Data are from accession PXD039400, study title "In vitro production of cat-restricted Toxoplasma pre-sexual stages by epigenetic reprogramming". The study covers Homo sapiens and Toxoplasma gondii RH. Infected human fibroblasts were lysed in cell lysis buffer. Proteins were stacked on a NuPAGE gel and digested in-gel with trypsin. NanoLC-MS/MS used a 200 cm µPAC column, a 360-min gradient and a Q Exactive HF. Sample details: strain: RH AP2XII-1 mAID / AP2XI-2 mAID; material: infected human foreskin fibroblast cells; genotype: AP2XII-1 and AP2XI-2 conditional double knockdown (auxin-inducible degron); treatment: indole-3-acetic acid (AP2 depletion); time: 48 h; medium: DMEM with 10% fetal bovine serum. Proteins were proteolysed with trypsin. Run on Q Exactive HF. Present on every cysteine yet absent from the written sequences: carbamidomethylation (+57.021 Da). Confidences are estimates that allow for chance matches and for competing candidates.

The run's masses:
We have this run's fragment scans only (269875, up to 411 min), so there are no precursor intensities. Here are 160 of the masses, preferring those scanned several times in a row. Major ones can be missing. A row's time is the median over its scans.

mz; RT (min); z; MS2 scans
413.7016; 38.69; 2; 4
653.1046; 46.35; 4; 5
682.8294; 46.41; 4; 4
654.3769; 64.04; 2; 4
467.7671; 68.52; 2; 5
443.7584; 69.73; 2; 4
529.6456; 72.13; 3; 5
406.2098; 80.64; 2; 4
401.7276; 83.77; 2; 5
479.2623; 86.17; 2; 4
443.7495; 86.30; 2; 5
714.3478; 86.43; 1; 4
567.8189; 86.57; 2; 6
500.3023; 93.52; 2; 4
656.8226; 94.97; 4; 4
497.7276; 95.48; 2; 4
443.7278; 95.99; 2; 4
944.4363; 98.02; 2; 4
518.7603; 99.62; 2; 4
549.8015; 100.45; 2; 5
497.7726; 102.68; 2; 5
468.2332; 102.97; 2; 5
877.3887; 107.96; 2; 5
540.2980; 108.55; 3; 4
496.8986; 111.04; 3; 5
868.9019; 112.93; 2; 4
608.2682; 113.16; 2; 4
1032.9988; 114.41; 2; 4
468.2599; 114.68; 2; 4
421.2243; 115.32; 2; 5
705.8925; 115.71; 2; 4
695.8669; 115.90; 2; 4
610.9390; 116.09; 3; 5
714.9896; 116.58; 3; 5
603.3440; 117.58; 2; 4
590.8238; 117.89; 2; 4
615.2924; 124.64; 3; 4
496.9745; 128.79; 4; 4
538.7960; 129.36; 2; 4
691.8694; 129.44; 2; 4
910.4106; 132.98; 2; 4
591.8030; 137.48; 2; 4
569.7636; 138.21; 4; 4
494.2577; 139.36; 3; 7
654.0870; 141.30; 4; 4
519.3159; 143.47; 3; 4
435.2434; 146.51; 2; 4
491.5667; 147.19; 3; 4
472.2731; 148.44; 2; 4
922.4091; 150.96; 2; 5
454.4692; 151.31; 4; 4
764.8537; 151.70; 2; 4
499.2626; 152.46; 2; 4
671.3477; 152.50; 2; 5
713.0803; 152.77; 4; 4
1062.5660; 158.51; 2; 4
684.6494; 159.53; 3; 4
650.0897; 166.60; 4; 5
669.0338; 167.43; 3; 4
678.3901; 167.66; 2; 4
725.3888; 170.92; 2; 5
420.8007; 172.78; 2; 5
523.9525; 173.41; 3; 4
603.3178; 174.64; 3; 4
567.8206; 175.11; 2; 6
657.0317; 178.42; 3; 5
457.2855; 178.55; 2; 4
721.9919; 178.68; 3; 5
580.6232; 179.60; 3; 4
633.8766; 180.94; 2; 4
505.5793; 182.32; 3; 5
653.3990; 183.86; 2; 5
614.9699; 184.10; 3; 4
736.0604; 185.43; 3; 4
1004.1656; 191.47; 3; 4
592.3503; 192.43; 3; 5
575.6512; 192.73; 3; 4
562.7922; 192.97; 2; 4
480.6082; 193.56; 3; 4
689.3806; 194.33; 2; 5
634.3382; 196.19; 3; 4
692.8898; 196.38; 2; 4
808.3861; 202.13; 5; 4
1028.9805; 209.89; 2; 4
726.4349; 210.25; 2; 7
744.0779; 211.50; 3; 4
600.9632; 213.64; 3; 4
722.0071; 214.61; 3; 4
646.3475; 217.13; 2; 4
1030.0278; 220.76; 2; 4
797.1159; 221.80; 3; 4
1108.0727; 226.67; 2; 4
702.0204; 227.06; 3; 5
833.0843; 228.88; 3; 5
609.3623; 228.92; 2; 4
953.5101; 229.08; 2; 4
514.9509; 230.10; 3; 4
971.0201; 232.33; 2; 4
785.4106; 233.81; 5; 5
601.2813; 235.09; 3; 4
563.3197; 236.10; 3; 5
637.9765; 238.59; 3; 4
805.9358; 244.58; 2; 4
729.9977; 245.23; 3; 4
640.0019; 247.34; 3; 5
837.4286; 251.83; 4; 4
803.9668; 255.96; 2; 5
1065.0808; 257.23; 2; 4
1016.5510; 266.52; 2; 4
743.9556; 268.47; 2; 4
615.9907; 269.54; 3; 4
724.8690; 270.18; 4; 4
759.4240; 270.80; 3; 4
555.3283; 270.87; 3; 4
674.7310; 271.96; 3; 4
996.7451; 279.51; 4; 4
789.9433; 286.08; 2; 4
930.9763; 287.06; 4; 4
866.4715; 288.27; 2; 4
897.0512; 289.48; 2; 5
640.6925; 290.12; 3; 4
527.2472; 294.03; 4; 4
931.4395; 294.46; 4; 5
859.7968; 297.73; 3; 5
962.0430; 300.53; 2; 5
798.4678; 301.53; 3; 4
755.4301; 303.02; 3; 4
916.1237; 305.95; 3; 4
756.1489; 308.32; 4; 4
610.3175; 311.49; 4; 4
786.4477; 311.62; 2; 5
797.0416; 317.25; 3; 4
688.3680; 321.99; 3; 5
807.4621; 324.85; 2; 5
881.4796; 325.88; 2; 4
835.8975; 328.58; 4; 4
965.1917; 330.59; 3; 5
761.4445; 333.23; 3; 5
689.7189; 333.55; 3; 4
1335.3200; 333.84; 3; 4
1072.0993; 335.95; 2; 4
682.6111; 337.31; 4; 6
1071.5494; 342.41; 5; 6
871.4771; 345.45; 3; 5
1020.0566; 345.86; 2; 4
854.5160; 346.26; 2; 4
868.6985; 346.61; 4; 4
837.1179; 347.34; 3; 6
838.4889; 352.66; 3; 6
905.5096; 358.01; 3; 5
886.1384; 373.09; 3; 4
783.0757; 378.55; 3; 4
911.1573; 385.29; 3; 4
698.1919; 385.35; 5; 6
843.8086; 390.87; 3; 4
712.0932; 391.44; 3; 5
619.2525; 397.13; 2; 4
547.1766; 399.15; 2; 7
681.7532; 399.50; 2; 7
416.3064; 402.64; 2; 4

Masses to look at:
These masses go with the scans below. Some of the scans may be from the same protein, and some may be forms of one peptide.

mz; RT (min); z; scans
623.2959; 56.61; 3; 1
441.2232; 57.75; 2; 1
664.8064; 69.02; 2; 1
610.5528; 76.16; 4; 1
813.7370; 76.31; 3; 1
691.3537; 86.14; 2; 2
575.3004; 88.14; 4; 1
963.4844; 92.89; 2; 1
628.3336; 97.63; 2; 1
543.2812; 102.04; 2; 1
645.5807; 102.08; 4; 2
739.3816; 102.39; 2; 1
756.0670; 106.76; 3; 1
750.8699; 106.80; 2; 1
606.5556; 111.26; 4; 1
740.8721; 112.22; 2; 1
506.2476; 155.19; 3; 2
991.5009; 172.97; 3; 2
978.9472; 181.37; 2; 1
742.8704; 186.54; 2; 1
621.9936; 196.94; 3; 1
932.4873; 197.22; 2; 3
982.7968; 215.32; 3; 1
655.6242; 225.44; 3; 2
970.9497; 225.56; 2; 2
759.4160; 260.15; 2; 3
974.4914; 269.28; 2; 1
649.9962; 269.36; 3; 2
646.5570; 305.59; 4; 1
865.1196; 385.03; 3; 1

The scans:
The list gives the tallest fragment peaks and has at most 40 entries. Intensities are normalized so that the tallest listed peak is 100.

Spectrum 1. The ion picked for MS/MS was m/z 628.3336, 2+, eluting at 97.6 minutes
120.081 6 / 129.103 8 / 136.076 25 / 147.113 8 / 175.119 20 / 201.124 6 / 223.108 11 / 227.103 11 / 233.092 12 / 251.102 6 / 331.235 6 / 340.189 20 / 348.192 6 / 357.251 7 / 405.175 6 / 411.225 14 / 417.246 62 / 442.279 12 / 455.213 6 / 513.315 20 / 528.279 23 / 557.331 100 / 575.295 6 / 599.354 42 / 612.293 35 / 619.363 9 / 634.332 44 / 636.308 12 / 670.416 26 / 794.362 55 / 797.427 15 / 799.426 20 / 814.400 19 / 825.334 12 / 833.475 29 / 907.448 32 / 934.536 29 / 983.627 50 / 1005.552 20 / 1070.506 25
Labelled peaks: 147.11 [y_1], 331.24 [y_3], 557.33 [y_5], 670.42 [y_6], 833.48 [y_7], 417.25 [y_7^2], 934.54 [y_8], 1005.55 [y_9], 251.10 [b_2], 129.10 [y_1-18], 201.12 [y_2-17], 233.09 [b_2-18], 405.18 [b_4-18], 223.11 [a_2], 340.19 [int(LPE)], 411.23 [int(PEIA)], 136.08 [immonium Y]
Interpretation: YSATYLPEIAK
Conf.: confident, 99%
From: DUF51 family protein (BN1205_089810, B6KFK9, Toxoplasma gondii)

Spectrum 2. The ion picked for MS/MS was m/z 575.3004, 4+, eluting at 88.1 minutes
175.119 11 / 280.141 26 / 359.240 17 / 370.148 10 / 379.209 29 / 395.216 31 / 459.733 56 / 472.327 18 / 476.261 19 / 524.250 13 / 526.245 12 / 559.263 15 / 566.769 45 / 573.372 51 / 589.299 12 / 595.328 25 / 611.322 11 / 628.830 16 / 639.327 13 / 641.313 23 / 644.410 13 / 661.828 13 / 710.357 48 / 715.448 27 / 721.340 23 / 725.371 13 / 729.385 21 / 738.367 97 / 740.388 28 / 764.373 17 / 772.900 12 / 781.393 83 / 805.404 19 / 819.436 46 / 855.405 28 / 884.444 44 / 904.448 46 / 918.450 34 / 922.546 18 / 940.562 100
Labelled peaks: 175.12 [y_1], 359.24 [y_3], 472.33 [y_4], 573.37 [y_5], 644.41 [y_6], 715.45 [y_7], 940.56 [y_9], 526.25 [b_4], 639.33 [b_5], 855.41 [b_7], 922.55 [y_9-18]
Interpretation: AW[Dioxidation]VHLTDCQSKPQAATLALR
Conf.: fairly confident, 85%
From: Eukaryotic translation initiation factor 3 subunit C (BN1205_013330, A0A0F7UU03, Toxoplasma gondii)

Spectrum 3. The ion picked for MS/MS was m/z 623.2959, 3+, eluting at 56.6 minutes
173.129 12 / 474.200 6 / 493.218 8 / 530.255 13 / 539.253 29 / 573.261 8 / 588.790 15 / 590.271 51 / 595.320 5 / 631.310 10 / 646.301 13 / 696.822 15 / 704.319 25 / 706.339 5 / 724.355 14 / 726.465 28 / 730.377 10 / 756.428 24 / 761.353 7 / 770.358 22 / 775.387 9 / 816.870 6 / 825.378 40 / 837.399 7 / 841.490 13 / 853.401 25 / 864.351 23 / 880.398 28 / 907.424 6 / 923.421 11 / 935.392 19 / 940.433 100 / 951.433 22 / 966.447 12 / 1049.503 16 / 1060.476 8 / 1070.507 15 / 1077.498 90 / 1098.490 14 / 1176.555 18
Labelled peaks: 595.32 [y_4], 724.36 [y_5], 853.40 [y_6], 940.43 [y_7], 1077.50 [y_8], 539.25 [y_8^2], 1176.56 [y_9], 588.79 [y_9^2], 646.30 [y_10^2], 696.82 [y_11^2], 770.36 [y_12^2], 706.34 [y_5-18], 923.42 [y_7-17], 1060.48 [y_8-17], 530.26 [y_8-18^2], 761.35 [y_12-18^2], 825.38 [y_13-18^2], 173.13 [a_2]
Interpretation: SLQFTDVHSEEYKER
Conf.: fairly confident, 90%
From: Eukaryotic translation initiation factor 3 subunit C (BN1205_013330, A0A0F7UU03, Toxoplasma gondii)

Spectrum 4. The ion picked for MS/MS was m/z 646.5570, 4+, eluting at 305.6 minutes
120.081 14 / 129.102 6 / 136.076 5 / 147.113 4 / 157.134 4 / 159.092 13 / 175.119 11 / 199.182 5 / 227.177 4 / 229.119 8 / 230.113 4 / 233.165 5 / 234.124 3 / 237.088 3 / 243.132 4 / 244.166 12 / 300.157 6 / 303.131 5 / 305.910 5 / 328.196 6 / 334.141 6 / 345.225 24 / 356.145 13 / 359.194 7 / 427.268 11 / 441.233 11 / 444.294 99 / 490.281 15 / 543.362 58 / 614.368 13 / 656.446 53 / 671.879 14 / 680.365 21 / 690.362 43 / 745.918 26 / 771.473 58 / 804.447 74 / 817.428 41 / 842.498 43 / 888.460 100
Labelled peaks: 147.11 [y_1], 244.17 [y_2], 680.37 [y_6], 817.43 [y_7], 888.46 [y_8], 614.37 [y_11^2], 671.88 [y_12^2], 129.10 [y_1-18], 300.16 [int(LEG)], 334.14 [int(AFD)], 120.08 [immonium F], 159.09 [immonium W]
Interpretation: AEEEM[Oxidation]CAWAFDILIAHLEGHPK
Conf.: fairly confident, 90%
From: DUF51 family protein (BN1205_089810, B6KFK9, Toxoplasma gondii)

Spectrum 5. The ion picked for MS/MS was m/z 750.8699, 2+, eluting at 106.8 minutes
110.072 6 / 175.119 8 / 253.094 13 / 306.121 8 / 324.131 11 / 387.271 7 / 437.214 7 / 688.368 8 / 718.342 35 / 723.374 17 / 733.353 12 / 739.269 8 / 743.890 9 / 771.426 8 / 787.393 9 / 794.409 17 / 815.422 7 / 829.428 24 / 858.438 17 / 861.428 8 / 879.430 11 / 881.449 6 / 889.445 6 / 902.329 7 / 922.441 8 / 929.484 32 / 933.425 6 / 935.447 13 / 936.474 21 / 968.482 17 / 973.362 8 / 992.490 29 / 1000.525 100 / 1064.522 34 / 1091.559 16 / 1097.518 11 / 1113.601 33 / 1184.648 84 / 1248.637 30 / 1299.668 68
Labelled peaks: 175.12 [y_1], 387.27 [y_3], 688.37 [y_5], 922.44 [y_7], 1064.52 [y_9], 1248.64 [y_11], 253.09 [b_2], 324.13 [b_3], 437.21 [b_4], 929.48 [y_8-64], 1000.53 [y_9-64], 1113.60 [y_10-64], 1184.65 [y_11-64], 1299.67 [y_12-64], 306.12 [b_3-18], 110.07 [immonium H]
Interpretation: HDAIAASM[Oxidation]WDLVR
Conf.: confident, 99%
From: Eukaryotic translation initiation factor 3 subunit C (BN1205_013330, A0A0F7UU03, Toxoplasma gondii)

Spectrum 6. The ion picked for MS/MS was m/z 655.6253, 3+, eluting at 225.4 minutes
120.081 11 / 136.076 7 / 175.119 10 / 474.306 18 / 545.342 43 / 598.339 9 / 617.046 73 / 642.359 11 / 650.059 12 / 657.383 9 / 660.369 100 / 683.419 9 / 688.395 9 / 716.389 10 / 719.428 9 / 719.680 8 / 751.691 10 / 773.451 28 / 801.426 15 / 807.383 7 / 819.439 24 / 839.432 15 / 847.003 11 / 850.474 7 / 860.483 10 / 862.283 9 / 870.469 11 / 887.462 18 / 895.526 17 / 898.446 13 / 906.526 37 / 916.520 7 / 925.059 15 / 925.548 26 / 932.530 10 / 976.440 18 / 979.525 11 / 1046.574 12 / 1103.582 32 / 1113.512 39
Labelled peaks: 175.12 [y_1], 474.31 [y_4], 545.34 [y_5], 660.37 [y_6], 773.45 [y_7], 1103.58 [y_10], 862.28 [b_7], 642.36 [y_6-18], 870.47 [y_8-18], 120.08 [immonium F]
Interpretation: DMESLFDTNDLDASVIR with an aluminium ion in place of three protons (+23.958 Da); the site is not settled
Conf.: tentative, 40%
From: Eukaryotic translation initiation factor 3 subunit C (BN1205_013330, A0A0F7UU03, Toxoplasma gondii), if the peptide is right

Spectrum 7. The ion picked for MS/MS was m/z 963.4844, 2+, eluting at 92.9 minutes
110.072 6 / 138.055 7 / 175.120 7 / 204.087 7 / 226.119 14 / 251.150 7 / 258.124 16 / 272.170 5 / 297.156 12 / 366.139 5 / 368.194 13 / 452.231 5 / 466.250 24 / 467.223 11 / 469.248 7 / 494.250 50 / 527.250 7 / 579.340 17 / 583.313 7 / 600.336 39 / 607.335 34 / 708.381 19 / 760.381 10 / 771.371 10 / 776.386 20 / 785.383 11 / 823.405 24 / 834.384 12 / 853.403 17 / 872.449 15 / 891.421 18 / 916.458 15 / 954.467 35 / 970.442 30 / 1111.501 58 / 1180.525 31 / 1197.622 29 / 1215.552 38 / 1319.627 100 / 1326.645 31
Labelled peaks: 600.34 [y_6], 1319.63 [y_12], 785.38 [y_14^2], 258.12 [b_2], 494.25 [b_4], 607.34 [b_5], 708.38 [b_6], 823.41 [b_7], 1111.50 [b_9], 1326.65 [b_11], 583.31 [y_6-17], 1180.53 [b_10-18], 579.34 [a_5], 954.47 [parent-18^2], 226.12 [int(PQ)], 251.15 [int(HL)], 297.16 [int(PQA)], 368.19 [int(PQAA)], 467.22 [int(HLTD)], 110.07 [immonium H]
Interpretation: AWVHLTDCQSKPQAATL
Conf.: confident, 99%
From: Eukaryotic translation initiation factor 3 subunit C (BN1205_013330, A0A0F7UU03, Toxoplasma gondii)

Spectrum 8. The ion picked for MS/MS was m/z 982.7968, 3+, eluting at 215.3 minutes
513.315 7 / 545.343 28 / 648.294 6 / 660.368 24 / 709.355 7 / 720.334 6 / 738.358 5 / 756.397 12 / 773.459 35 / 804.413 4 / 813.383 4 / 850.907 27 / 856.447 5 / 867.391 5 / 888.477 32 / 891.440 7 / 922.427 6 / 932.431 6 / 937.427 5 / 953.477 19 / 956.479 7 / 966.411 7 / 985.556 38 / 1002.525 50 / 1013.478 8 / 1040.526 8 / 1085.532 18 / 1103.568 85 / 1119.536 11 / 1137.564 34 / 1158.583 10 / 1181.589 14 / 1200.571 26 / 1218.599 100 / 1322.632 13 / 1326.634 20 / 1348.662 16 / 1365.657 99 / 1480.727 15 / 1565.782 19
Labelled peaks: 545.34 [y_5], 660.37 [y_6], 773.46 [y_7], 888.48 [y_8], 1002.53 [y_9], 1103.57 [y_10], 1218.60 [y_11], 1365.66 [y_12], 1565.78 [y_14], 1200.57 [y_11-18]
Interpretation: GEAGAEFSIKDM[Oxidation]ESLFDTNDLDASVIR
Conf.: fairly confident, 90%
From: Eukaryotic translation initiation factor 3 subunit C (BN1205_013330, A0A0F7UU03, Toxoplasma gondii)

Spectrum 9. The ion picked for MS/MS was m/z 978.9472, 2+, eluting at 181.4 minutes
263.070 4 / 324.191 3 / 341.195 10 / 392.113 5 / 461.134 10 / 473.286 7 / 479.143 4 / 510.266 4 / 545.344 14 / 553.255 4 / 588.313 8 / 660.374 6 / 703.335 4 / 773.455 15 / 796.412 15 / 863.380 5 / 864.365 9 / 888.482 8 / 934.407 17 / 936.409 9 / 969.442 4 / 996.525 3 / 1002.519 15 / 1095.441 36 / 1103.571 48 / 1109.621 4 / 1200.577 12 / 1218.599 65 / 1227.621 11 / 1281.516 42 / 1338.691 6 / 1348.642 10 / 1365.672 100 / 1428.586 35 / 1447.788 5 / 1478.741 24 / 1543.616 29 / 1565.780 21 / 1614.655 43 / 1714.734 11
Relative to scan 8, the neutral mass is about 989.49 Da lighter. The peaks in common include that scan's y_6, y_7, y_8, y_9, y_10, y_11, y_12 and y_14.
Labelled peaks: 545.34 [y_5], 660.37 [y_6], 773.46 [y_7], 888.48 [y_8], 1002.52 [y_9], 1103.57 [y_10], 1218.60 [y_11], 1365.67 [y_12], 1478.74 [y_13], 1565.78 [y_14], 263.07 [b_2], 392.11 [b_3], 479.14 [b_4], 1200.58 [y_11-18], 1348.64 [y_12-17], 461.13 [b_4-18]
Interpretation: DM[Oxidation]ESLFDTNDLDASVIR
Conf.: confident, 99%
From: Eukaryotic translation initiation factor 3 subunit C (BN1205_013330, A0A0F7UU03, Toxoplasma gondii)

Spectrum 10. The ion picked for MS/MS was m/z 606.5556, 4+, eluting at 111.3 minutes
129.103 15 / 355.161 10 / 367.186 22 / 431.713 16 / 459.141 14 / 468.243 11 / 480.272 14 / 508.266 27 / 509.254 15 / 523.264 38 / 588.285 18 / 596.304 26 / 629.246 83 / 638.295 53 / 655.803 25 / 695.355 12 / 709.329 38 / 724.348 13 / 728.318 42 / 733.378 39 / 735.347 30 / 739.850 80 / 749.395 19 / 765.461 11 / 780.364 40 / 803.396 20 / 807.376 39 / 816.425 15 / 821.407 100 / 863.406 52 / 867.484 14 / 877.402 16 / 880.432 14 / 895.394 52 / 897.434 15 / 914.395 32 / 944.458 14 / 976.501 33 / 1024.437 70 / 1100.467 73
Labelled peaks: 724.35 [y_6], 821.41 [y_7], 739.85 [y_13^2], 596.30 [b_17^3], 129.10 [y_1-18], 803.40 [y_7-18]
Interpretation: VPAEVAQHLPDEGMKPSDFVEK
Conf.: tentative, 60%
From: Eukaryotic translation initiation factor 3 subunit C (BN1205_013330, A0A0F7UU03, Toxoplasma gondii), if the peptide is right

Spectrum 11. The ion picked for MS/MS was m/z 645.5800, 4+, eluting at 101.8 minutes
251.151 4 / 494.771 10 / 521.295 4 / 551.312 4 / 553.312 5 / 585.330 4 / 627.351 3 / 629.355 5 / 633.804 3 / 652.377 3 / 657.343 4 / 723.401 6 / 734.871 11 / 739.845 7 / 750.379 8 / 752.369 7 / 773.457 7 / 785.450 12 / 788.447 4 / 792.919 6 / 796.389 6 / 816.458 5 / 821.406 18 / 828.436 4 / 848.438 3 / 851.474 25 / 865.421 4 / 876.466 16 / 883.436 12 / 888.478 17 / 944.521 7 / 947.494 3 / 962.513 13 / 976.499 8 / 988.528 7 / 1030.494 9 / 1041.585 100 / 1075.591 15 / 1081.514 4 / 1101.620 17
Labelled peaks: 821.41 [y_7], 633.80 [y_11^2], 739.85 [y_13^2], 796.39 [y_14^2], 553.31 [b_5], 652.38 [b_6], 851.47 [b_8], 988.53 [b_9], 494.77 [b_9^2], 1101.62 [b_10], 551.31 [b_10^2], 657.34 [b_12^2], 750.38 [b_14^2]
Interpretation: RVPAEVAQHLPDEGMKPSDFVEK
Conf.: fairly confident, 90%
From: Eukaryotic translation initiation factor 3 subunit C (BN1205_013330, A0A0F7UU03, Toxoplasma gondii)

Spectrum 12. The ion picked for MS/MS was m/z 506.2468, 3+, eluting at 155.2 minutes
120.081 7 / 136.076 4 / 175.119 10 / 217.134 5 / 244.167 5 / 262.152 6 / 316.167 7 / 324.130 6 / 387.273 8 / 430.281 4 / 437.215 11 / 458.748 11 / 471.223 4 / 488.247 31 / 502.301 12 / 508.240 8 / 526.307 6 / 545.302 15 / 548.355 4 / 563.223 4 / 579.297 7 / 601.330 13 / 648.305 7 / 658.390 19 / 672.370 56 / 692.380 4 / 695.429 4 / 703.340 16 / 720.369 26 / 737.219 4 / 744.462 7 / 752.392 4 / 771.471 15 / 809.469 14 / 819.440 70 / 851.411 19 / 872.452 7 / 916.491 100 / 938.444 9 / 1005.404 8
Relative to scan 5, this peptide measures about 15.99 Da heavier. The peaks in common include scan 5's b_3, b_4, y_1 and y_3. Shifted by that mass: scan 5's y_7 to 938.44.
Labelled peaks: 175.12 [y_1], 387.27 [y_3], 502.30 [y_4], 720.37 [y_5], 851.41 [y_6], 938.44 [y_7], 324.13 [b_3], 437.22 [b_4], 579.30 [b_6], 703.34 [y_5-17]
Interpretation: HDAIAASMW[Dioxidation]DLVR
Conf.: fairly confident, 90%
From: Eukaryotic translation initiation factor 3 subunit C (BN1205_013330, A0A0F7UU03, Toxoplasma gondii)

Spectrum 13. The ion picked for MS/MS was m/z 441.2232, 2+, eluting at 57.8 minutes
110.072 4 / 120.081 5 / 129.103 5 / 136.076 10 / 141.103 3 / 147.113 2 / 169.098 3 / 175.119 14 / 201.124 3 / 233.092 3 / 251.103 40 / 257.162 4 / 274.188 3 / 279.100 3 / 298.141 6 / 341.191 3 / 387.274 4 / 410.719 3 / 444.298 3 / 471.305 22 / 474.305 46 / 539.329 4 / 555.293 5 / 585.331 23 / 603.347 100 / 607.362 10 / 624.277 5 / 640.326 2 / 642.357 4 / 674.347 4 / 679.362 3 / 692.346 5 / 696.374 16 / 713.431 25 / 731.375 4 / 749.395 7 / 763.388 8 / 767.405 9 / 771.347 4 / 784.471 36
Labelled peaks: 175.12 [y_1], 274.19 [y_2], 387.27 [y_3], 474.31 [y_4], 603.35 [y_5], 279.10 [b_2], 257.16 [y_2-17], 585.33 [y_5-18], 251.10 [a_2], 201.12 [int(SL)], 136.08 [immonium Y]
Interpretation: DYESLVR
Conf.: confident, 99%
From: Eukaryotic translation initiation factor 3 subunit C (BN1205_013330, A0A0F7UU03, Toxoplasma gondii)

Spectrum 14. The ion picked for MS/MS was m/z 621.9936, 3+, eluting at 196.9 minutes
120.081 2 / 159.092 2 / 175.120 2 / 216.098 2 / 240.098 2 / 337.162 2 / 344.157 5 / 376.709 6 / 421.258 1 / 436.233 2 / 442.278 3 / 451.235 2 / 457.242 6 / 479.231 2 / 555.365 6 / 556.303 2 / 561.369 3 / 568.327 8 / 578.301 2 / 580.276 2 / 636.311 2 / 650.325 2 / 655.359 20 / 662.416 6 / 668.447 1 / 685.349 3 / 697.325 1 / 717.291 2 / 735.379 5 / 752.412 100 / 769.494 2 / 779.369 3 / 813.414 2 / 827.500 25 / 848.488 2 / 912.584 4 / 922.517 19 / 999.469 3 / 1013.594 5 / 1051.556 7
Labelled peaks: 175.12 [y_1], 421.26 [y_3], 568.33 [y_4], 655.36 [y_5], 752.41 [y_6], 376.71 [y_6^2], 922.52 [y_8], 1051.56 [y_9], 216.10 [b_2], 344.16 [b_3], 457.24 [b_4], 685.35 [b_6], 813.41 [b_7], 999.47 [b_9], 735.38 [y_6-17], 479.23 [int(PSFF)], 578.30 [int(PSFFV)], 120.08 [immonium F]
Interpretation: SQQIVEQEGLPSFFVR
Conf.: confident, 99%
From: Eukaryotic translation initiation factor 3 subunit C (BN1205_013330, A0A0F7UU03, Toxoplasma gondii)

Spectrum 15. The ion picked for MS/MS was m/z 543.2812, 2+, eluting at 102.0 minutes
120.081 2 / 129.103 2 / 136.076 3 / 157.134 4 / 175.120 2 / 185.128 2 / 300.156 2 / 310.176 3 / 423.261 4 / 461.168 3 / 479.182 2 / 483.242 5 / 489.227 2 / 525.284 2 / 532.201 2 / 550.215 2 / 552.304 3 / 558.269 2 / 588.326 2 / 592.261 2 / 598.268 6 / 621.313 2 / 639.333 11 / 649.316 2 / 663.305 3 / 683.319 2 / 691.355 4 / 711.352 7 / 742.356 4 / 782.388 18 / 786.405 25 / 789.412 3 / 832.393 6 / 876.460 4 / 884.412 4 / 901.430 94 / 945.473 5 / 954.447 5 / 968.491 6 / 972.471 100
Labelled peaks: 310.18 [y_2], 423.26 [y_3], 552.30 [y_4], 639.33 [y_5], 786.41 [y_6], 901.43 [y_7], 972.47 [y_8], 185.13 [b_2], 300.16 [b_3], 663.31 [b_6], 129.10 [y_1-18], 884.41 [y_7-17], 954.45 [y_8-18], 157.13 [a_2], 120.08 [immonium F], 136.08 [immonium Y]
Interpretation: IADFSELYK
Conf.: confident, 99%
From: Eukaryotic translation initiation factor 3 subunit C (BN1205_013330, A0A0F7UU03, Toxoplasma gondii)
Looks chimeric with: KYEHQYQILSVALDGHGGR/4 at m/z 543.53, with 175.12 [y_1], 483.24 [y_5], 558.27 [b_4], 598.27 [y_6], 711.35 [y_7], 782.39 [y_8], 968.49 [y_10]

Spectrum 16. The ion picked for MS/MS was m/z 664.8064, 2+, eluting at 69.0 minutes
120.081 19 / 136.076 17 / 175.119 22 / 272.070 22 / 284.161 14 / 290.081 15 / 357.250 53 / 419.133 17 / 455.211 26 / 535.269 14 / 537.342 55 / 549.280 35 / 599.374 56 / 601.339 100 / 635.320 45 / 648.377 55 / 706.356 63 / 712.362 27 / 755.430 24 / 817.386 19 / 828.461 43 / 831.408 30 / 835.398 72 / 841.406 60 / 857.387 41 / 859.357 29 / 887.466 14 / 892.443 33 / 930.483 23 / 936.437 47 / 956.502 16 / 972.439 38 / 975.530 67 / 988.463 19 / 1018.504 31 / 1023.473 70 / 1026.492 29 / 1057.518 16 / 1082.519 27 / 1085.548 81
Labelled peaks: 357.25 [y_3], 601.34 [y_5], 892.44 [y_7], 290.08 [b_2], 537.34 [y_5-64], 712.36 [y_6-17], 828.46 [y_7-64], 975.53 [y_8-64], 272.07 [b_2-18], 419.13 [b_3-18], 120.08 [immonium F], 136.08 [immonium Y]
Interpretation: ECFYQPM[Oxidation]PLK
Conf.: fairly confident, 90%
From: Transmembrane emp24 domain-containing protein 5 (TMED5, Q9Y3A6, Homo sapiens)

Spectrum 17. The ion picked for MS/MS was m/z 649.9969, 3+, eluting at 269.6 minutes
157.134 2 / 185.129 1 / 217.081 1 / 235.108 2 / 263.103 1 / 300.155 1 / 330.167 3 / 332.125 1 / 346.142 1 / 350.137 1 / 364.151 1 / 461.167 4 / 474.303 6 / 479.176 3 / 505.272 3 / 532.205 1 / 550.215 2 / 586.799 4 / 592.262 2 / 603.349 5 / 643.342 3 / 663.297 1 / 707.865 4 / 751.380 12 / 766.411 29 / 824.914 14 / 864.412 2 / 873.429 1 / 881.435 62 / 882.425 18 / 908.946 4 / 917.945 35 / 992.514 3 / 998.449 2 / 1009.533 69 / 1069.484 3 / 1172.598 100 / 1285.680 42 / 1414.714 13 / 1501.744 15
Relative to scan 15, the neutral mass is about 862.42 Da heavier. Shared peaks include scan 15's b_2, b_3 and b_6. Shifted by that mass: scan 15's y_2 to 1172.60 (y_9 here), y_3 to 1285.68 (y_10 here), y_4 to 1414.71 (y_11 here), y_5 to 1501.74 (y_12 here).
Labelled peaks: 474.30 [y_4], 603.35 [y_5], 766.41 [y_6], 881.44 [y_7], 1009.53 [y_8], 505.27 [y_8^2], 1172.60 [y_9], 586.80 [y_9^2], 1285.68 [y_10], 643.34 [y_10^2], 1414.71 [y_11], 707.87 [y_11^2], 1501.74 [y_12], 751.38 [y_12^2], 824.91 [y_13^2], 882.43 [y_14^2], 917.95 [y_15^2], 185.13 [b_2], 300.16 [b_3], 663.30 [b_6], 864.41 [y_7-17], 992.51 [y_8-17], 873.43 [y_14-18^2], 908.95 [y_15-18^2], 157.13 [a_2], 217.08 [int(SE)], 235.11 [int(FS)], 263.10 [int(DF)], 330.17 [int(SEL)], 332.13 [int(DFS-18)], 346.14 [int(FSE-18)], 350.14 [int(DFS)], 364.15 [int(FSE)], 479.18 [int(DFSE)]
Interpretation: IADFSELYKDYESLVR
Conf.: confident, 99%
From: Eukaryotic translation initiation factor 3 subunit C (BN1205_013330, A0A0F7UU03, Toxoplasma gondii)

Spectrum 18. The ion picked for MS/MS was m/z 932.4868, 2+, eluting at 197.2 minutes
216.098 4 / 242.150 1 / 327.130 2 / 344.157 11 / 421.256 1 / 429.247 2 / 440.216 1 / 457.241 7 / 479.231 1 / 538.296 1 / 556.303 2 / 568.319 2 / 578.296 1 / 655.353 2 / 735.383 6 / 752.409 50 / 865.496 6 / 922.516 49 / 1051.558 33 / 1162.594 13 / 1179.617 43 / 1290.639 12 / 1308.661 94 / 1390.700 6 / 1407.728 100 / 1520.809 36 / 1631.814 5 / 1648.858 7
The same neutral mass as scan 14, in a different charge state and at about the same time. Shared peaks include that scan's b_3, b_4, y_3, y_4, y_5, y_6, y_8 and y_9.
Labelled peaks: 421.26 [y_3], 568.32 [y_4], 655.35 [y_5], 752.41 [y_6], 865.50 [y_7], 922.52 [y_8], 1051.56 [y_9], 1179.62 [y_10], 1308.66 [y_11], 1407.73 [y_12], 1520.81 [y_13], 1648.86 [y_14], 216.10 [b_2], 344.16 [b_3], 457.24 [b_4], 735.38 [y_6-17], 1162.59 [y_10-17], 1290.64 [y_11-18], 1390.70 [y_12-17], 327.13 [b_3-17], 440.22 [b_4-17], 538.30 [b_5-18], 429.25 [a_4], 242.15 [int(QI)], 479.23 [int(PSFF)], 578.30 [int(PSFFV)]
Interpretation: SQQIVEQEGLPSFFVR
Conf.: confident, 99%
From: Eukaryotic translation initiation factor 3 subunit C (BN1205_013330, A0A0F7UU03, Toxoplasma gondii)

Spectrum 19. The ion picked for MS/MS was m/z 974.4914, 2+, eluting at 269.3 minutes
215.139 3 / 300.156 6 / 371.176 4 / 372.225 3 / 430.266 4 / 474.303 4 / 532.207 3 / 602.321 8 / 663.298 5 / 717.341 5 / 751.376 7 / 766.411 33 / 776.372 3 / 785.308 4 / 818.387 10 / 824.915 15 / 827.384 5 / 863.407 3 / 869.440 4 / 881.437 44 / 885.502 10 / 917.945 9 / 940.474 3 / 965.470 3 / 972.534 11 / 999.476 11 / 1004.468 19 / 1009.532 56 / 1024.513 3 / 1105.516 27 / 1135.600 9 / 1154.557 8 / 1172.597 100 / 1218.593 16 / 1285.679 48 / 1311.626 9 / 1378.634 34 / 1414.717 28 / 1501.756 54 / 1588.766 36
The same neutral mass as scan 17, at another charge and at about the same time. The peaks in common include that scan's y_8, y_9, y_10, y_11, y_12, y_12^2, y_13^2 and y_15^2.
Labelled peaks: 474.30 [y_4], 766.41 [y_6], 881.44 [y_7], 1009.53 [y_8], 1172.60 [y_9], 1285.68 [y_10], 1414.72 [y_11], 1501.76 [y_12], 751.38 [y_12^2], 824.92 [y_13^2], 917.95 [y_15^2], 300.16 [b_3], 663.30 [b_6]
Interpretation: IADFSELYKDYESLVR
Conf.: confident, 99%
From: Eukaryotic translation initiation factor 3 subunit C (BN1205_013330, A0A0F7UU03, Toxoplasma gondii)

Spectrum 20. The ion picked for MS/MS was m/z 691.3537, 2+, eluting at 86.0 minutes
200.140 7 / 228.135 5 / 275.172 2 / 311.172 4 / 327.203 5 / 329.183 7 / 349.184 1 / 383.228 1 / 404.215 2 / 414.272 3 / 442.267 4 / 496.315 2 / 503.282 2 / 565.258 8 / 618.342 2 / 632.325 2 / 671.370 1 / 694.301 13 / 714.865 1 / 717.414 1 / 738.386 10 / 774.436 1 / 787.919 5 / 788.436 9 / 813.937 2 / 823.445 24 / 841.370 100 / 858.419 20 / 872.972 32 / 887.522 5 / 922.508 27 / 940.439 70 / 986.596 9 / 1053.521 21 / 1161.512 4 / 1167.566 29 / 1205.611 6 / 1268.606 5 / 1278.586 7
Labelled peaks: 349.18 [y_3], 565.26 [y_5], 694.30 [y_6], 841.37 [y_7], 940.44 [y_8], 1053.52 [y_9], 1167.57 [y_10], 1268.61 [y_11], 329.18 [b_3], 442.27 [b_4], 311.17 [b_3-18], 414.27 [a_4]
Interpretation: LTNLVFESESSR
Conf.: confident, 99%
From: Eukaryotic translation initiation factor 3 subunit C (BN1205_013330, A0A0F7UU03, Toxoplasma gondii)
Looks chimeric with: NIVVAVGGRPHIPEEVEGAK/3 at m/z 691.05, with 228.14 [b_2], 275.17 [y_3], 327.20 [b_3], 404.22 [y_4], 503.28 [y_5], 632.33 [y_6], 858.42 [y_8], 1205.61 [y_11]

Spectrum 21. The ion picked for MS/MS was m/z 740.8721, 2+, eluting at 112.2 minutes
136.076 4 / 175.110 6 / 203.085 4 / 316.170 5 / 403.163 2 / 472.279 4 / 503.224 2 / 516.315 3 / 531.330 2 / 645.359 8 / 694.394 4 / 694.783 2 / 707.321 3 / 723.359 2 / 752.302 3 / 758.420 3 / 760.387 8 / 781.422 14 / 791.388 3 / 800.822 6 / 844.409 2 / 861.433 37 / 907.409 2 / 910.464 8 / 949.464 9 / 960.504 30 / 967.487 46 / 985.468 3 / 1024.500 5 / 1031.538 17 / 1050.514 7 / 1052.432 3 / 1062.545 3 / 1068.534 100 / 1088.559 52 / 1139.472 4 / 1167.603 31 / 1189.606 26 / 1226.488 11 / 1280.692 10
Labelled peaks: 516.32 [y_4], 645.36 [y_5], 760.39 [y_6], 861.43 [y_7], 960.50 [y_8], 1031.54 [y_9], 1088.56 [y_10], 1189.61 [y_11], 844.41 [y_7-17], 503.22 [b_6-18], 136.08 [immonium Y]
Interpretation: AGYTGAVTDELLDR
Conf.: confident, 99%
From: DUF51 family protein (BN1205_089810, B6KFK9, Toxoplasma gondii)

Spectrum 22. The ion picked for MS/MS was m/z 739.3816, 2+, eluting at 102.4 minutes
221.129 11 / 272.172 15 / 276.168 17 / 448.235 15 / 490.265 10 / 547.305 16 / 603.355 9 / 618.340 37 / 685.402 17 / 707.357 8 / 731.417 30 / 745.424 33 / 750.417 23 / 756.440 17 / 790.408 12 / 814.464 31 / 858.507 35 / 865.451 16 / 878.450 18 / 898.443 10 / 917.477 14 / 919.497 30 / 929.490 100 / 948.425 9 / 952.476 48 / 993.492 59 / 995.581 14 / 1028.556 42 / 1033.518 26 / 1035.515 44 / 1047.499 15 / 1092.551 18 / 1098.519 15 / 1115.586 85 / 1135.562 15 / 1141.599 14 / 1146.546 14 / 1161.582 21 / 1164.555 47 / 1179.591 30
Labelled peaks: 448.24 [y_3], 547.31 [y_4], 618.34 [y_5], 731.42 [y_6], 878.45 [y_7], 993.49 [y_8], 1092.55 [y_9], 1179.59 [y_10], 814.46 [y_7-64], 929.49 [y_8-64], 1028.56 [y_9-64], 1115.59 [y_10-64], 1161.58 [y_10-18]
Interpretation: LGQSVDM[Oxidation]IAVLCR
Conf.: confident, 99%
From: Eukaryotic translation initiation factor 3 subunit C (BN1205_013330, A0A0F7UU03, Toxoplasma gondii)

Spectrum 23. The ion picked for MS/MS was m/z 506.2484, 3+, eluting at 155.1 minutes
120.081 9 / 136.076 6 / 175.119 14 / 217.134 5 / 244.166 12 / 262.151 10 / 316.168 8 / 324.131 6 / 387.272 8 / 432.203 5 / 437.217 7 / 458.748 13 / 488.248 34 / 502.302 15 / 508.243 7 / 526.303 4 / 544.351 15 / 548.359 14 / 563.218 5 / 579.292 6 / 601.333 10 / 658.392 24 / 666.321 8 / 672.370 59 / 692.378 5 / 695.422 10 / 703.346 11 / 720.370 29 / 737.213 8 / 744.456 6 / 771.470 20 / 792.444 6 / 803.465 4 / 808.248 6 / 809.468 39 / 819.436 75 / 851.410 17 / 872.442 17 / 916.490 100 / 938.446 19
The same precursor as scan 12 and at about the same time. Recurring here: that scan's b_4, b_6, y_1, y_3, y_4, y_5, y_6 and y_7.
Labelled peaks: 175.12 [y_1], 387.27 [y_3], 502.30 [y_4], 720.37 [y_5], 851.41 [y_6], 938.45 [y_7], 324.13 [b_3], 437.22 [b_4], 579.29 [b_6], 666.32 [b_7], 703.35 [y_5-17]
Interpretation: HDAIAASMW[Dioxidation]DLVR
Conf.: fairly confident, 90%
From: Eukaryotic translation initiation factor 3 subunit C (BN1205_013330, A0A0F7UU03, Toxoplasma gondii)

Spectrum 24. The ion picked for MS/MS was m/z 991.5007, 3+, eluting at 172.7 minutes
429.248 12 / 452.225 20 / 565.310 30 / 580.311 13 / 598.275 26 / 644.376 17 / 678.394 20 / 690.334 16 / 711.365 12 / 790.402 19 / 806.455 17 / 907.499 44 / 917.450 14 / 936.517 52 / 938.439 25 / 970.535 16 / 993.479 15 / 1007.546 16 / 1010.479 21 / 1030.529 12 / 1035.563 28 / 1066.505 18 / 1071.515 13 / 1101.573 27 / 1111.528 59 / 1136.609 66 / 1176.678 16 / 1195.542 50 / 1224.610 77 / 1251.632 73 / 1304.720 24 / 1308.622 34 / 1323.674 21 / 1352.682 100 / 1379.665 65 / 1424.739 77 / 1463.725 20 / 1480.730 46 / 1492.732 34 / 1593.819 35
Labelled peaks: 452.23 [y_3], 565.31 [y_4], 678.39 [y_5], 806.46 [y_6], 907.50 [y_7], 1035.56 [y_8], 1136.61 [y_9], 1251.63 [y_10], 1352.68 [y_11], 1480.73 [y_12], 1593.82 [y_13], 580.31 [b_5], 938.44 [b_8], 1066.51 [b_9], 1195.54 [b_10], 598.28 [b_10^2], 1308.62 [b_11], 1379.67 [b_12], 690.33 [b_12^2], 1492.73 [b_13], 1463.73 [y_12-17]
Interpretation: DLLHTPNM[Oxidation]QELALQTDTQTQILYNR
Conf.: confident, 99%
From: Eukaryotic translation initiation factor 3 subunit C (BN1205_013330, A0A0F7UU03, Toxoplasma gondii)

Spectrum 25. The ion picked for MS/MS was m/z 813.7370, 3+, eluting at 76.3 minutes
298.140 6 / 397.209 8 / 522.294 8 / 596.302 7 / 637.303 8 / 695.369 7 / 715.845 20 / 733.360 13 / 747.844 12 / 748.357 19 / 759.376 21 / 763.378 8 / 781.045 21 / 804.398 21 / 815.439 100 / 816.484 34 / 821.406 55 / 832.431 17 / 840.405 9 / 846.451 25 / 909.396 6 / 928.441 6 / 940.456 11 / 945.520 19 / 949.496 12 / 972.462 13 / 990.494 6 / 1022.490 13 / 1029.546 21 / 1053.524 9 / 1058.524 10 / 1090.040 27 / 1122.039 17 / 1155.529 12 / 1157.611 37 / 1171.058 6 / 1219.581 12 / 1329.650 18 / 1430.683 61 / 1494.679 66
Labelled peaks: 522.29 [y_4], 821.41 [y_7], 949.50 [y_8], 1494.68 [y_13], 747.84 [y_13^2], 972.46 [y_17^2], 1122.04 [y_20^2], 748.36 [y_20^3], 397.21 [b_4], 695.37 [b_7], 832.43 [b_8], 945.52 [b_9], 1157.61 [b_11], 1430.68 [y_13-64], 715.85 [y_13-64^2], 928.44 [y_16-17^2], 1090.04 [y_20-64^2], 298.14 [int(PAE)], 596.30 [int(PAEVAQ)]
Interpretation: VPAEVAQHLPDEGM[Oxidation]KPSDFVEK
Conf.: fairly confident, 90%
From: Eukaryotic translation initiation factor 3 subunit C (BN1205_013330, A0A0F7UU03, Toxoplasma gondii)

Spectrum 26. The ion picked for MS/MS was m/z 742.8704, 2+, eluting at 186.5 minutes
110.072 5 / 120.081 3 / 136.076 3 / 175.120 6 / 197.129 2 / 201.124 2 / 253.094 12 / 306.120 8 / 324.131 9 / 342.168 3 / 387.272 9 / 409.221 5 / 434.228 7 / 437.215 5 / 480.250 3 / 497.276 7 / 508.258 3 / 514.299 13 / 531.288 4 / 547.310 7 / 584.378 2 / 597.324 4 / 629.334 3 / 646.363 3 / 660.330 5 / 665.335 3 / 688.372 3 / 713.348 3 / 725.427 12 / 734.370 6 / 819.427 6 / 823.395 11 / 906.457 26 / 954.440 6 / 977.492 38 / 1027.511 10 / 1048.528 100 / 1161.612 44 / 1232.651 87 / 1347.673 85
Against scan 5, the neutral mass is about 16.00 Da lighter. Recurring here: scan 5's b_2, b_3, b_4, y_1, y_3 and y_5. Moved by the same mass: that scan's y_7 to 906.46, y_9 to 1048.53, y_11 to 1232.65.
Labelled peaks: 175.12 [y_1], 387.27 [y_3], 688.37 [y_5], 819.43 [y_6], 906.46 [y_7], 977.49 [y_8], 1048.53 [y_9], 1161.61 [y_10], 1232.65 [y_11], 1347.67 [y_12], 253.09 [b_2], 324.13 [b_3], 437.22 [b_4], 508.26 [b_5], 665.34 [y_12-18^2], 306.12 [b_3-18], 409.22 [a_4], 110.07 [immonium H]
Interpretation: HDAIAASMWDLVR
Conf.: confident, 99%
From: Eukaryotic translation initiation factor 3 subunit C (BN1205_013330, A0A0F7UU03, Toxoplasma gondii)

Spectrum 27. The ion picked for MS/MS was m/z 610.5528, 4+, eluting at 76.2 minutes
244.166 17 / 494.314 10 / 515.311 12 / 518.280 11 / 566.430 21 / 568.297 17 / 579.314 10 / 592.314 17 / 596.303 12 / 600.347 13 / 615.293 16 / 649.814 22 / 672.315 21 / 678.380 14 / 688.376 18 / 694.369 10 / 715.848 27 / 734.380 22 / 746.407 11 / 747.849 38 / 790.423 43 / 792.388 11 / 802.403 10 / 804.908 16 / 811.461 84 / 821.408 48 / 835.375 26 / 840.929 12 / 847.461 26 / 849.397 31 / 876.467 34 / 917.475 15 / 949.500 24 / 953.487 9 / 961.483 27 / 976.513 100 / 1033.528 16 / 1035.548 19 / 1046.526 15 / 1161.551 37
The same neutral mass as scan 25, at another charge and at about the same time. Shared peaks include that scan's y_7, y_8 and y_13^2.
Labelled peaks: 821.41 [y_7], 949.50 [y_8], 747.85 [y_13^2], 715.85 [y_13-64^2], 1161.55 [y_21-18^2]
Interpretation: VPAEVAQHLPDEGM[Oxidation]KPSDFVEK
Conf.: tentative, 60%
From: Eukaryotic translation initiation factor 3 subunit C (BN1205_013330, A0A0F7UU03, Toxoplasma gondii), if the peptide is right

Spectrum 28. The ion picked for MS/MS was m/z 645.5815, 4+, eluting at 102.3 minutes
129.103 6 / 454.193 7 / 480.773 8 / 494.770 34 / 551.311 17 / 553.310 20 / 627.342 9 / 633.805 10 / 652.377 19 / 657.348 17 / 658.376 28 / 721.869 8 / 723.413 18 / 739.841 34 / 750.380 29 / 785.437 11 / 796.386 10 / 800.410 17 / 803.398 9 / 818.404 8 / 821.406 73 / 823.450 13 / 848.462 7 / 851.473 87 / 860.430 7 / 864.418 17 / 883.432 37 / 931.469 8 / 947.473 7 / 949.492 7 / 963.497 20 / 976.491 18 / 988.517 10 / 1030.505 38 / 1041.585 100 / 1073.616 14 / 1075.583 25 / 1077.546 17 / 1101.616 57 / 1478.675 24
The same precursor as scan 11. Shared peaks include that scan's b_10, b_10^2, b_12^2, b_14^2, y_7, y_11^2, y_13^2 and y_14^2.
Labelled peaks: 821.41 [y_7], 949.49 [y_8], 633.81 [y_11^2], 1478.68 [y_13], 739.84 [y_13^2], 796.39 [y_14^2], 553.31 [b_5], 652.38 [b_6], 723.41 [b_7], 851.47 [b_8], 988.52 [b_9], 494.77 [b_9^2], 1101.62 [b_10], 551.31 [b_10^2], 657.35 [b_12^2], 721.87 [b_13^2], 750.38 [b_14^2], 129.10 [y_1-18], 803.40 [y_7-18], 1073.62 [a_10], 860.43 [parent^3]
Interpretation: RVPAEVAQHLPDEGMKPSDFVEK
Conf.: confident, 99%
From: Eukaryotic translation initiation factor 3 subunit C (BN1205_013330, A0A0F7UU03, Toxoplasma gondii)

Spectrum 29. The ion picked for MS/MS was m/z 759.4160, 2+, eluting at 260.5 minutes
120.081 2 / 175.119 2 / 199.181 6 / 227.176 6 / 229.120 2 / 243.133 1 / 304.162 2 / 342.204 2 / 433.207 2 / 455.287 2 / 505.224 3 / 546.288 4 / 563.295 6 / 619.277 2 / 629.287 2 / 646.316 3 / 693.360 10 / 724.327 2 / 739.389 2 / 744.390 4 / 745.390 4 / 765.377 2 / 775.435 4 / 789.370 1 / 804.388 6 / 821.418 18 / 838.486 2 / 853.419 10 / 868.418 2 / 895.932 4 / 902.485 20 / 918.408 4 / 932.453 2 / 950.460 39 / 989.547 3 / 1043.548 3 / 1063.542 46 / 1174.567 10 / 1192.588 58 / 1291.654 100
Labelled peaks: 175.12 [y_1], 304.16 [y_2], 433.21 [y_3], 546.29 [y_4], 693.36 [y_5], 821.42 [y_6], 950.46 [y_7], 1063.54 [y_8], 1192.59 [y_9], 1291.65 [y_10], 227.18 [b_2], 455.29 [b_4], 804.39 [y_6-17], 932.45 [y_7-18], 1174.57 [y_9-18], 199.18 [a_2], 229.12 [int(VE)], 243.13 [int(EL)], 342.20 [int(IVE)], 120.08 [immonium F]
Interpretation: IIVELEQFLEER
Conf.: confident, 99%
From: Eukaryotic translation initiation factor 3 subunit C (BN1205_013330, A0A0F7UU03, Toxoplasma gondii)

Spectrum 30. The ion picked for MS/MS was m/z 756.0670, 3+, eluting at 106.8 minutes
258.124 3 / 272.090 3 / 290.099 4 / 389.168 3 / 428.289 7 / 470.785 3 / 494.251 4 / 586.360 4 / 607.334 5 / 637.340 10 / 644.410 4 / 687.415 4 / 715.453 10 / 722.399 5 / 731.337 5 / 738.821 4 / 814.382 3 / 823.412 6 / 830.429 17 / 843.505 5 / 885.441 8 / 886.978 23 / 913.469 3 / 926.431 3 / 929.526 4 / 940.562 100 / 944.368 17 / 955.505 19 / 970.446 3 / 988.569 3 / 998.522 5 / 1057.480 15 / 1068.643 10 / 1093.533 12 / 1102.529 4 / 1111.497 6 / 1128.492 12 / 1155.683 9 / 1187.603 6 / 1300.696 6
Against scan 2, this peptide measures about 31.99 Da lighter. Recurring here: that scan's y_6, y_7 and y_9. Shifted by that mass: scan 2's b_4 to 494.25, b_5 to 607.33, b_7 to 823.41.
Labelled peaks: 644.41 [y_6], 715.45 [y_7], 843.51 [y_8], 940.56 [y_9], 470.79 [y_9^2], 1068.64 [y_10], 1155.68 [y_11], 722.40 [y_13^2], 830.43 [y_15^2], 886.98 [y_16^2], 955.51 [y_17^2], 637.34 [y_17^3], 258.12 [b_2], 494.25 [b_4], 607.33 [b_5], 823.41 [b_7], 1111.50 [b_9]
Interpretation: AWVHLTDCQSKPQAATLALR
Conf.: confident, 99%
From: Eukaryotic translation initiation factor 3 subunit C (BN1205_013330, A0A0F7UU03, Toxoplasma gondii)

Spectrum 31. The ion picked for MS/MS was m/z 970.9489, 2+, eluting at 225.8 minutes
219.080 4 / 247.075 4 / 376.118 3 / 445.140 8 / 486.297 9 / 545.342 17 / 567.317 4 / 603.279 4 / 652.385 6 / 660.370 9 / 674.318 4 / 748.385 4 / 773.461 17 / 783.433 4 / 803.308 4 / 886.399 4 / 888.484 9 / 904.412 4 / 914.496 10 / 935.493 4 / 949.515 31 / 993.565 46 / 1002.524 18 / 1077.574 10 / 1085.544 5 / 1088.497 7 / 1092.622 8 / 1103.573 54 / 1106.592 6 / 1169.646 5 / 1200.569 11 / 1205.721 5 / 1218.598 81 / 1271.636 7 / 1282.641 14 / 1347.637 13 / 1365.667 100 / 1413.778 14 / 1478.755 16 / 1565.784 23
Relative to scan 9, this peptide measures about 16.00 Da lighter. Recurring here: scan 9's y_7, y_8, y_9, y_10, y_11, y_12, y_13 and y_14. Moved by the same mass: that scan's b_2 to 247.08, b_3 to 376.12.
Labelled peaks: 545.34 [y_5], 660.37 [y_6], 773.46 [y_7], 888.48 [y_8], 1002.52 [y_9], 1103.57 [y_10], 1218.60 [y_11], 1365.67 [y_12], 1478.76 [y_13], 1565.78 [y_14], 247.08 [b_2], 376.12 [b_3], 445.14 [b_4-18], 219.08 [a_2]
Interpretation: DMESLFDTNDLDASVIR
Conf.: confident, 99%
From: Eukaryotic translation initiation factor 3 subunit C (BN1205_013330, A0A0F7UU03, Toxoplasma gondii)

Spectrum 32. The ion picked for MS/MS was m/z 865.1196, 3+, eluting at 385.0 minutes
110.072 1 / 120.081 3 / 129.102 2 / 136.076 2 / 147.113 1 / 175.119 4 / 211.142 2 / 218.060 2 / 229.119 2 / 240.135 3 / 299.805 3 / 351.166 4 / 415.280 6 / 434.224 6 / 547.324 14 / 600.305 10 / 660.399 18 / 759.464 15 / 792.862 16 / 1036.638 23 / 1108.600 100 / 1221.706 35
Labelled peaks: 175.12 [y_1], 547.32 [y_5], 660.40 [y_6], 759.46 [y_7], 1108.60 [y_10], 1221.71 [y_11], 218.06 [b_2], 600.31 [int(PIM[Oxidation]EL)], 136.08 [immonium Y]
Interpretation: GCIGSLSPIPIM[Oxidation]ELGEYVLTSALR at M+1
Conf.: fairly confident, 85%
From: DUF51 family protein (BN1205_089810, B6KFK9, Toxoplasma gondii)

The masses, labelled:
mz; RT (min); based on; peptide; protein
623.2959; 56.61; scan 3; SLQFTDVHSEEYKER; Eukaryotic translation initiation factor 3 subunit C (A0A0F7UU03)
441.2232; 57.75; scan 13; DYESLVR; Eukaryotic translation initiation factor 3 subunit C (A0A0F7UU03)
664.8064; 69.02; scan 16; ECFYQPM[Oxidation]PLK; TMED5
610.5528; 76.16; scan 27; VPAEVAQHLPDEGM[Oxidation]KPSDFVEK (uncertain); Eukaryotic translation initiation factor 3 subunit C (A0A0F7UU03), if the peptide is right
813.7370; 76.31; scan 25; VPAEVAQHLPDEGM[Oxidation]KPSDFVEK; Eukaryotic translation initiation factor 3 subunit C (A0A0F7UU03)
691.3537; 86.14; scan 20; LTNLVFESESSR; Eukaryotic translation initiation factor 3 subunit C (A0A0F7UU03)
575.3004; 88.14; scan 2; AW[Dioxidation]VHLTDCQSKPQAATLALR; Eukaryotic translation initiation factor 3 subunit C (A0A0F7UU03)
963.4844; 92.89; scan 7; AWVHLTDCQSKPQAATL; Eukaryotic translation initiation factor 3 subunit C (A0A0F7UU03)
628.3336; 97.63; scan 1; YSATYLPEIAK; DUF51 family protein (B6KFK9)
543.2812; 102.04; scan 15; IADFSELYK; Eukaryotic translation initiation factor 3 subunit C (A0A0F7UU03)
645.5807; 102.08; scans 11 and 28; RVPAEVAQHLPDEGMKPSDFVEK; Eukaryotic translation initiation factor 3 subunit C (A0A0F7UU03)
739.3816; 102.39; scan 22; LGQSVDM[Oxidation]IAVLCR; Eukaryotic translation initiation factor 3 subunit C (A0A0F7UU03)
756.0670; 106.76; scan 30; AWVHLTDCQSKPQAATLALR; Eukaryotic translation initiation factor 3 subunit C (A0A0F7UU03)
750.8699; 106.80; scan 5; HDAIAASM[Oxidation]WDLVR; Eukaryotic translation initiation factor 3 subunit C (A0A0F7UU03)
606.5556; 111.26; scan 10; VPAEVAQHLPDEGMKPSDFVEK (uncertain); Eukaryotic translation initiation factor 3 subunit C (A0A0F7UU03), if the peptide is right
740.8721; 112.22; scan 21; AGYTGAVTDELLDR; DUF51 family protein (B6KFK9)
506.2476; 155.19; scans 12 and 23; HDAIAASMW[Dioxidation]DLVR; Eukaryotic translation initiation factor 3 subunit C (A0A0F7UU03)
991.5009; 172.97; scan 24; DLLHTPNM[Oxidation]QELALQTDTQTQILYNR; Eukaryotic translation initiation factor 3 subunit C (A0A0F7UU03)
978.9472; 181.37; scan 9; DM[Oxidation]ESLFDTNDLDASVIR; Eukaryotic translation initiation factor 3 subunit C (A0A0F7UU03)
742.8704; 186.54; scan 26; HDAIAASMWDLVR; Eukaryotic translation initiation factor 3 subunit C (A0A0F7UU03)
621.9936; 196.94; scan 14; SQQIVEQEGLPSFFVR; Eukaryotic translation initiation factor 3 subunit C (A0A0F7UU03)
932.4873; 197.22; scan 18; SQQIVEQEGLPSFFVR; Eukaryotic translation initiation factor 3 subunit C (A0A0F7UU03)
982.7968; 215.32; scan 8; GEAGAEFSIKDM[Oxidation]ESLFDTNDLDASVIR; Eukaryotic translation initiation factor 3 subunit C (A0A0F7UU03)
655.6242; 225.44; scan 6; DMESLFDTNDLDASVIR and an aluminium ion in place of three protons (+23.958 Da), position not fixed by the fragments (only a guess); Eukaryotic translation initiation factor 3 subunit C (A0A0F7UU03), if the peptide is right
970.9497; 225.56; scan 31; DMESLFDTNDLDASVIR; Eukaryotic translation initiation factor 3 subunit C (A0A0F7UU03)
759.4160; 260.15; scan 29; IIVELEQFLEER; Eukaryotic translation initiation factor 3 subunit C (A0A0F7UU03)
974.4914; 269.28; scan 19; IADFSELYKDYESLVR; Eukaryotic translation initiation factor 3 subunit C (A0A0F7UU03)
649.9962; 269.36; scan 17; IADFSELYKDYESLVR; Eukaryotic translation initiation factor 3 subunit C (A0A0F7UU03)
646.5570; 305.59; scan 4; AEEEM[Oxidation]CAWAFDILIAHLEGHPK; DUF51 family protein (B6KFK9)
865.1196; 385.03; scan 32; GCIGSLSPIPIM[Oxidation]ELGEYVLTSALR at M+1; DUF51 family protein (B6KFK9)

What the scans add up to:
- Scans 1, 4, 21 and 32: 4 peptides of DUF51 family protein (BN1205_089810, B6KFK9, Toxoplasma gondii). These scans cover residues 49-70, 113-136, 189-199 and 216-229 of its 267 residues.
- Scans 2, 3, 5, 7, 8, 9, 11, 12, 13, 14, 15, 17, 18, 19, 20, 22, 23, 24, 25, 26, 28, 29, 30 and 31: 16 peptides of Eukaryotic translation initiation factor 3 subunit C (BN1205_013330, A0A0F7UU03, Toxoplasma gondii). These scans cover residues 85-100, 105-132, 290-316, 459-506, 515-527, 529-563 and 587-611 of its 1104 residues. Scans 6, 10 and 27 may belong here too.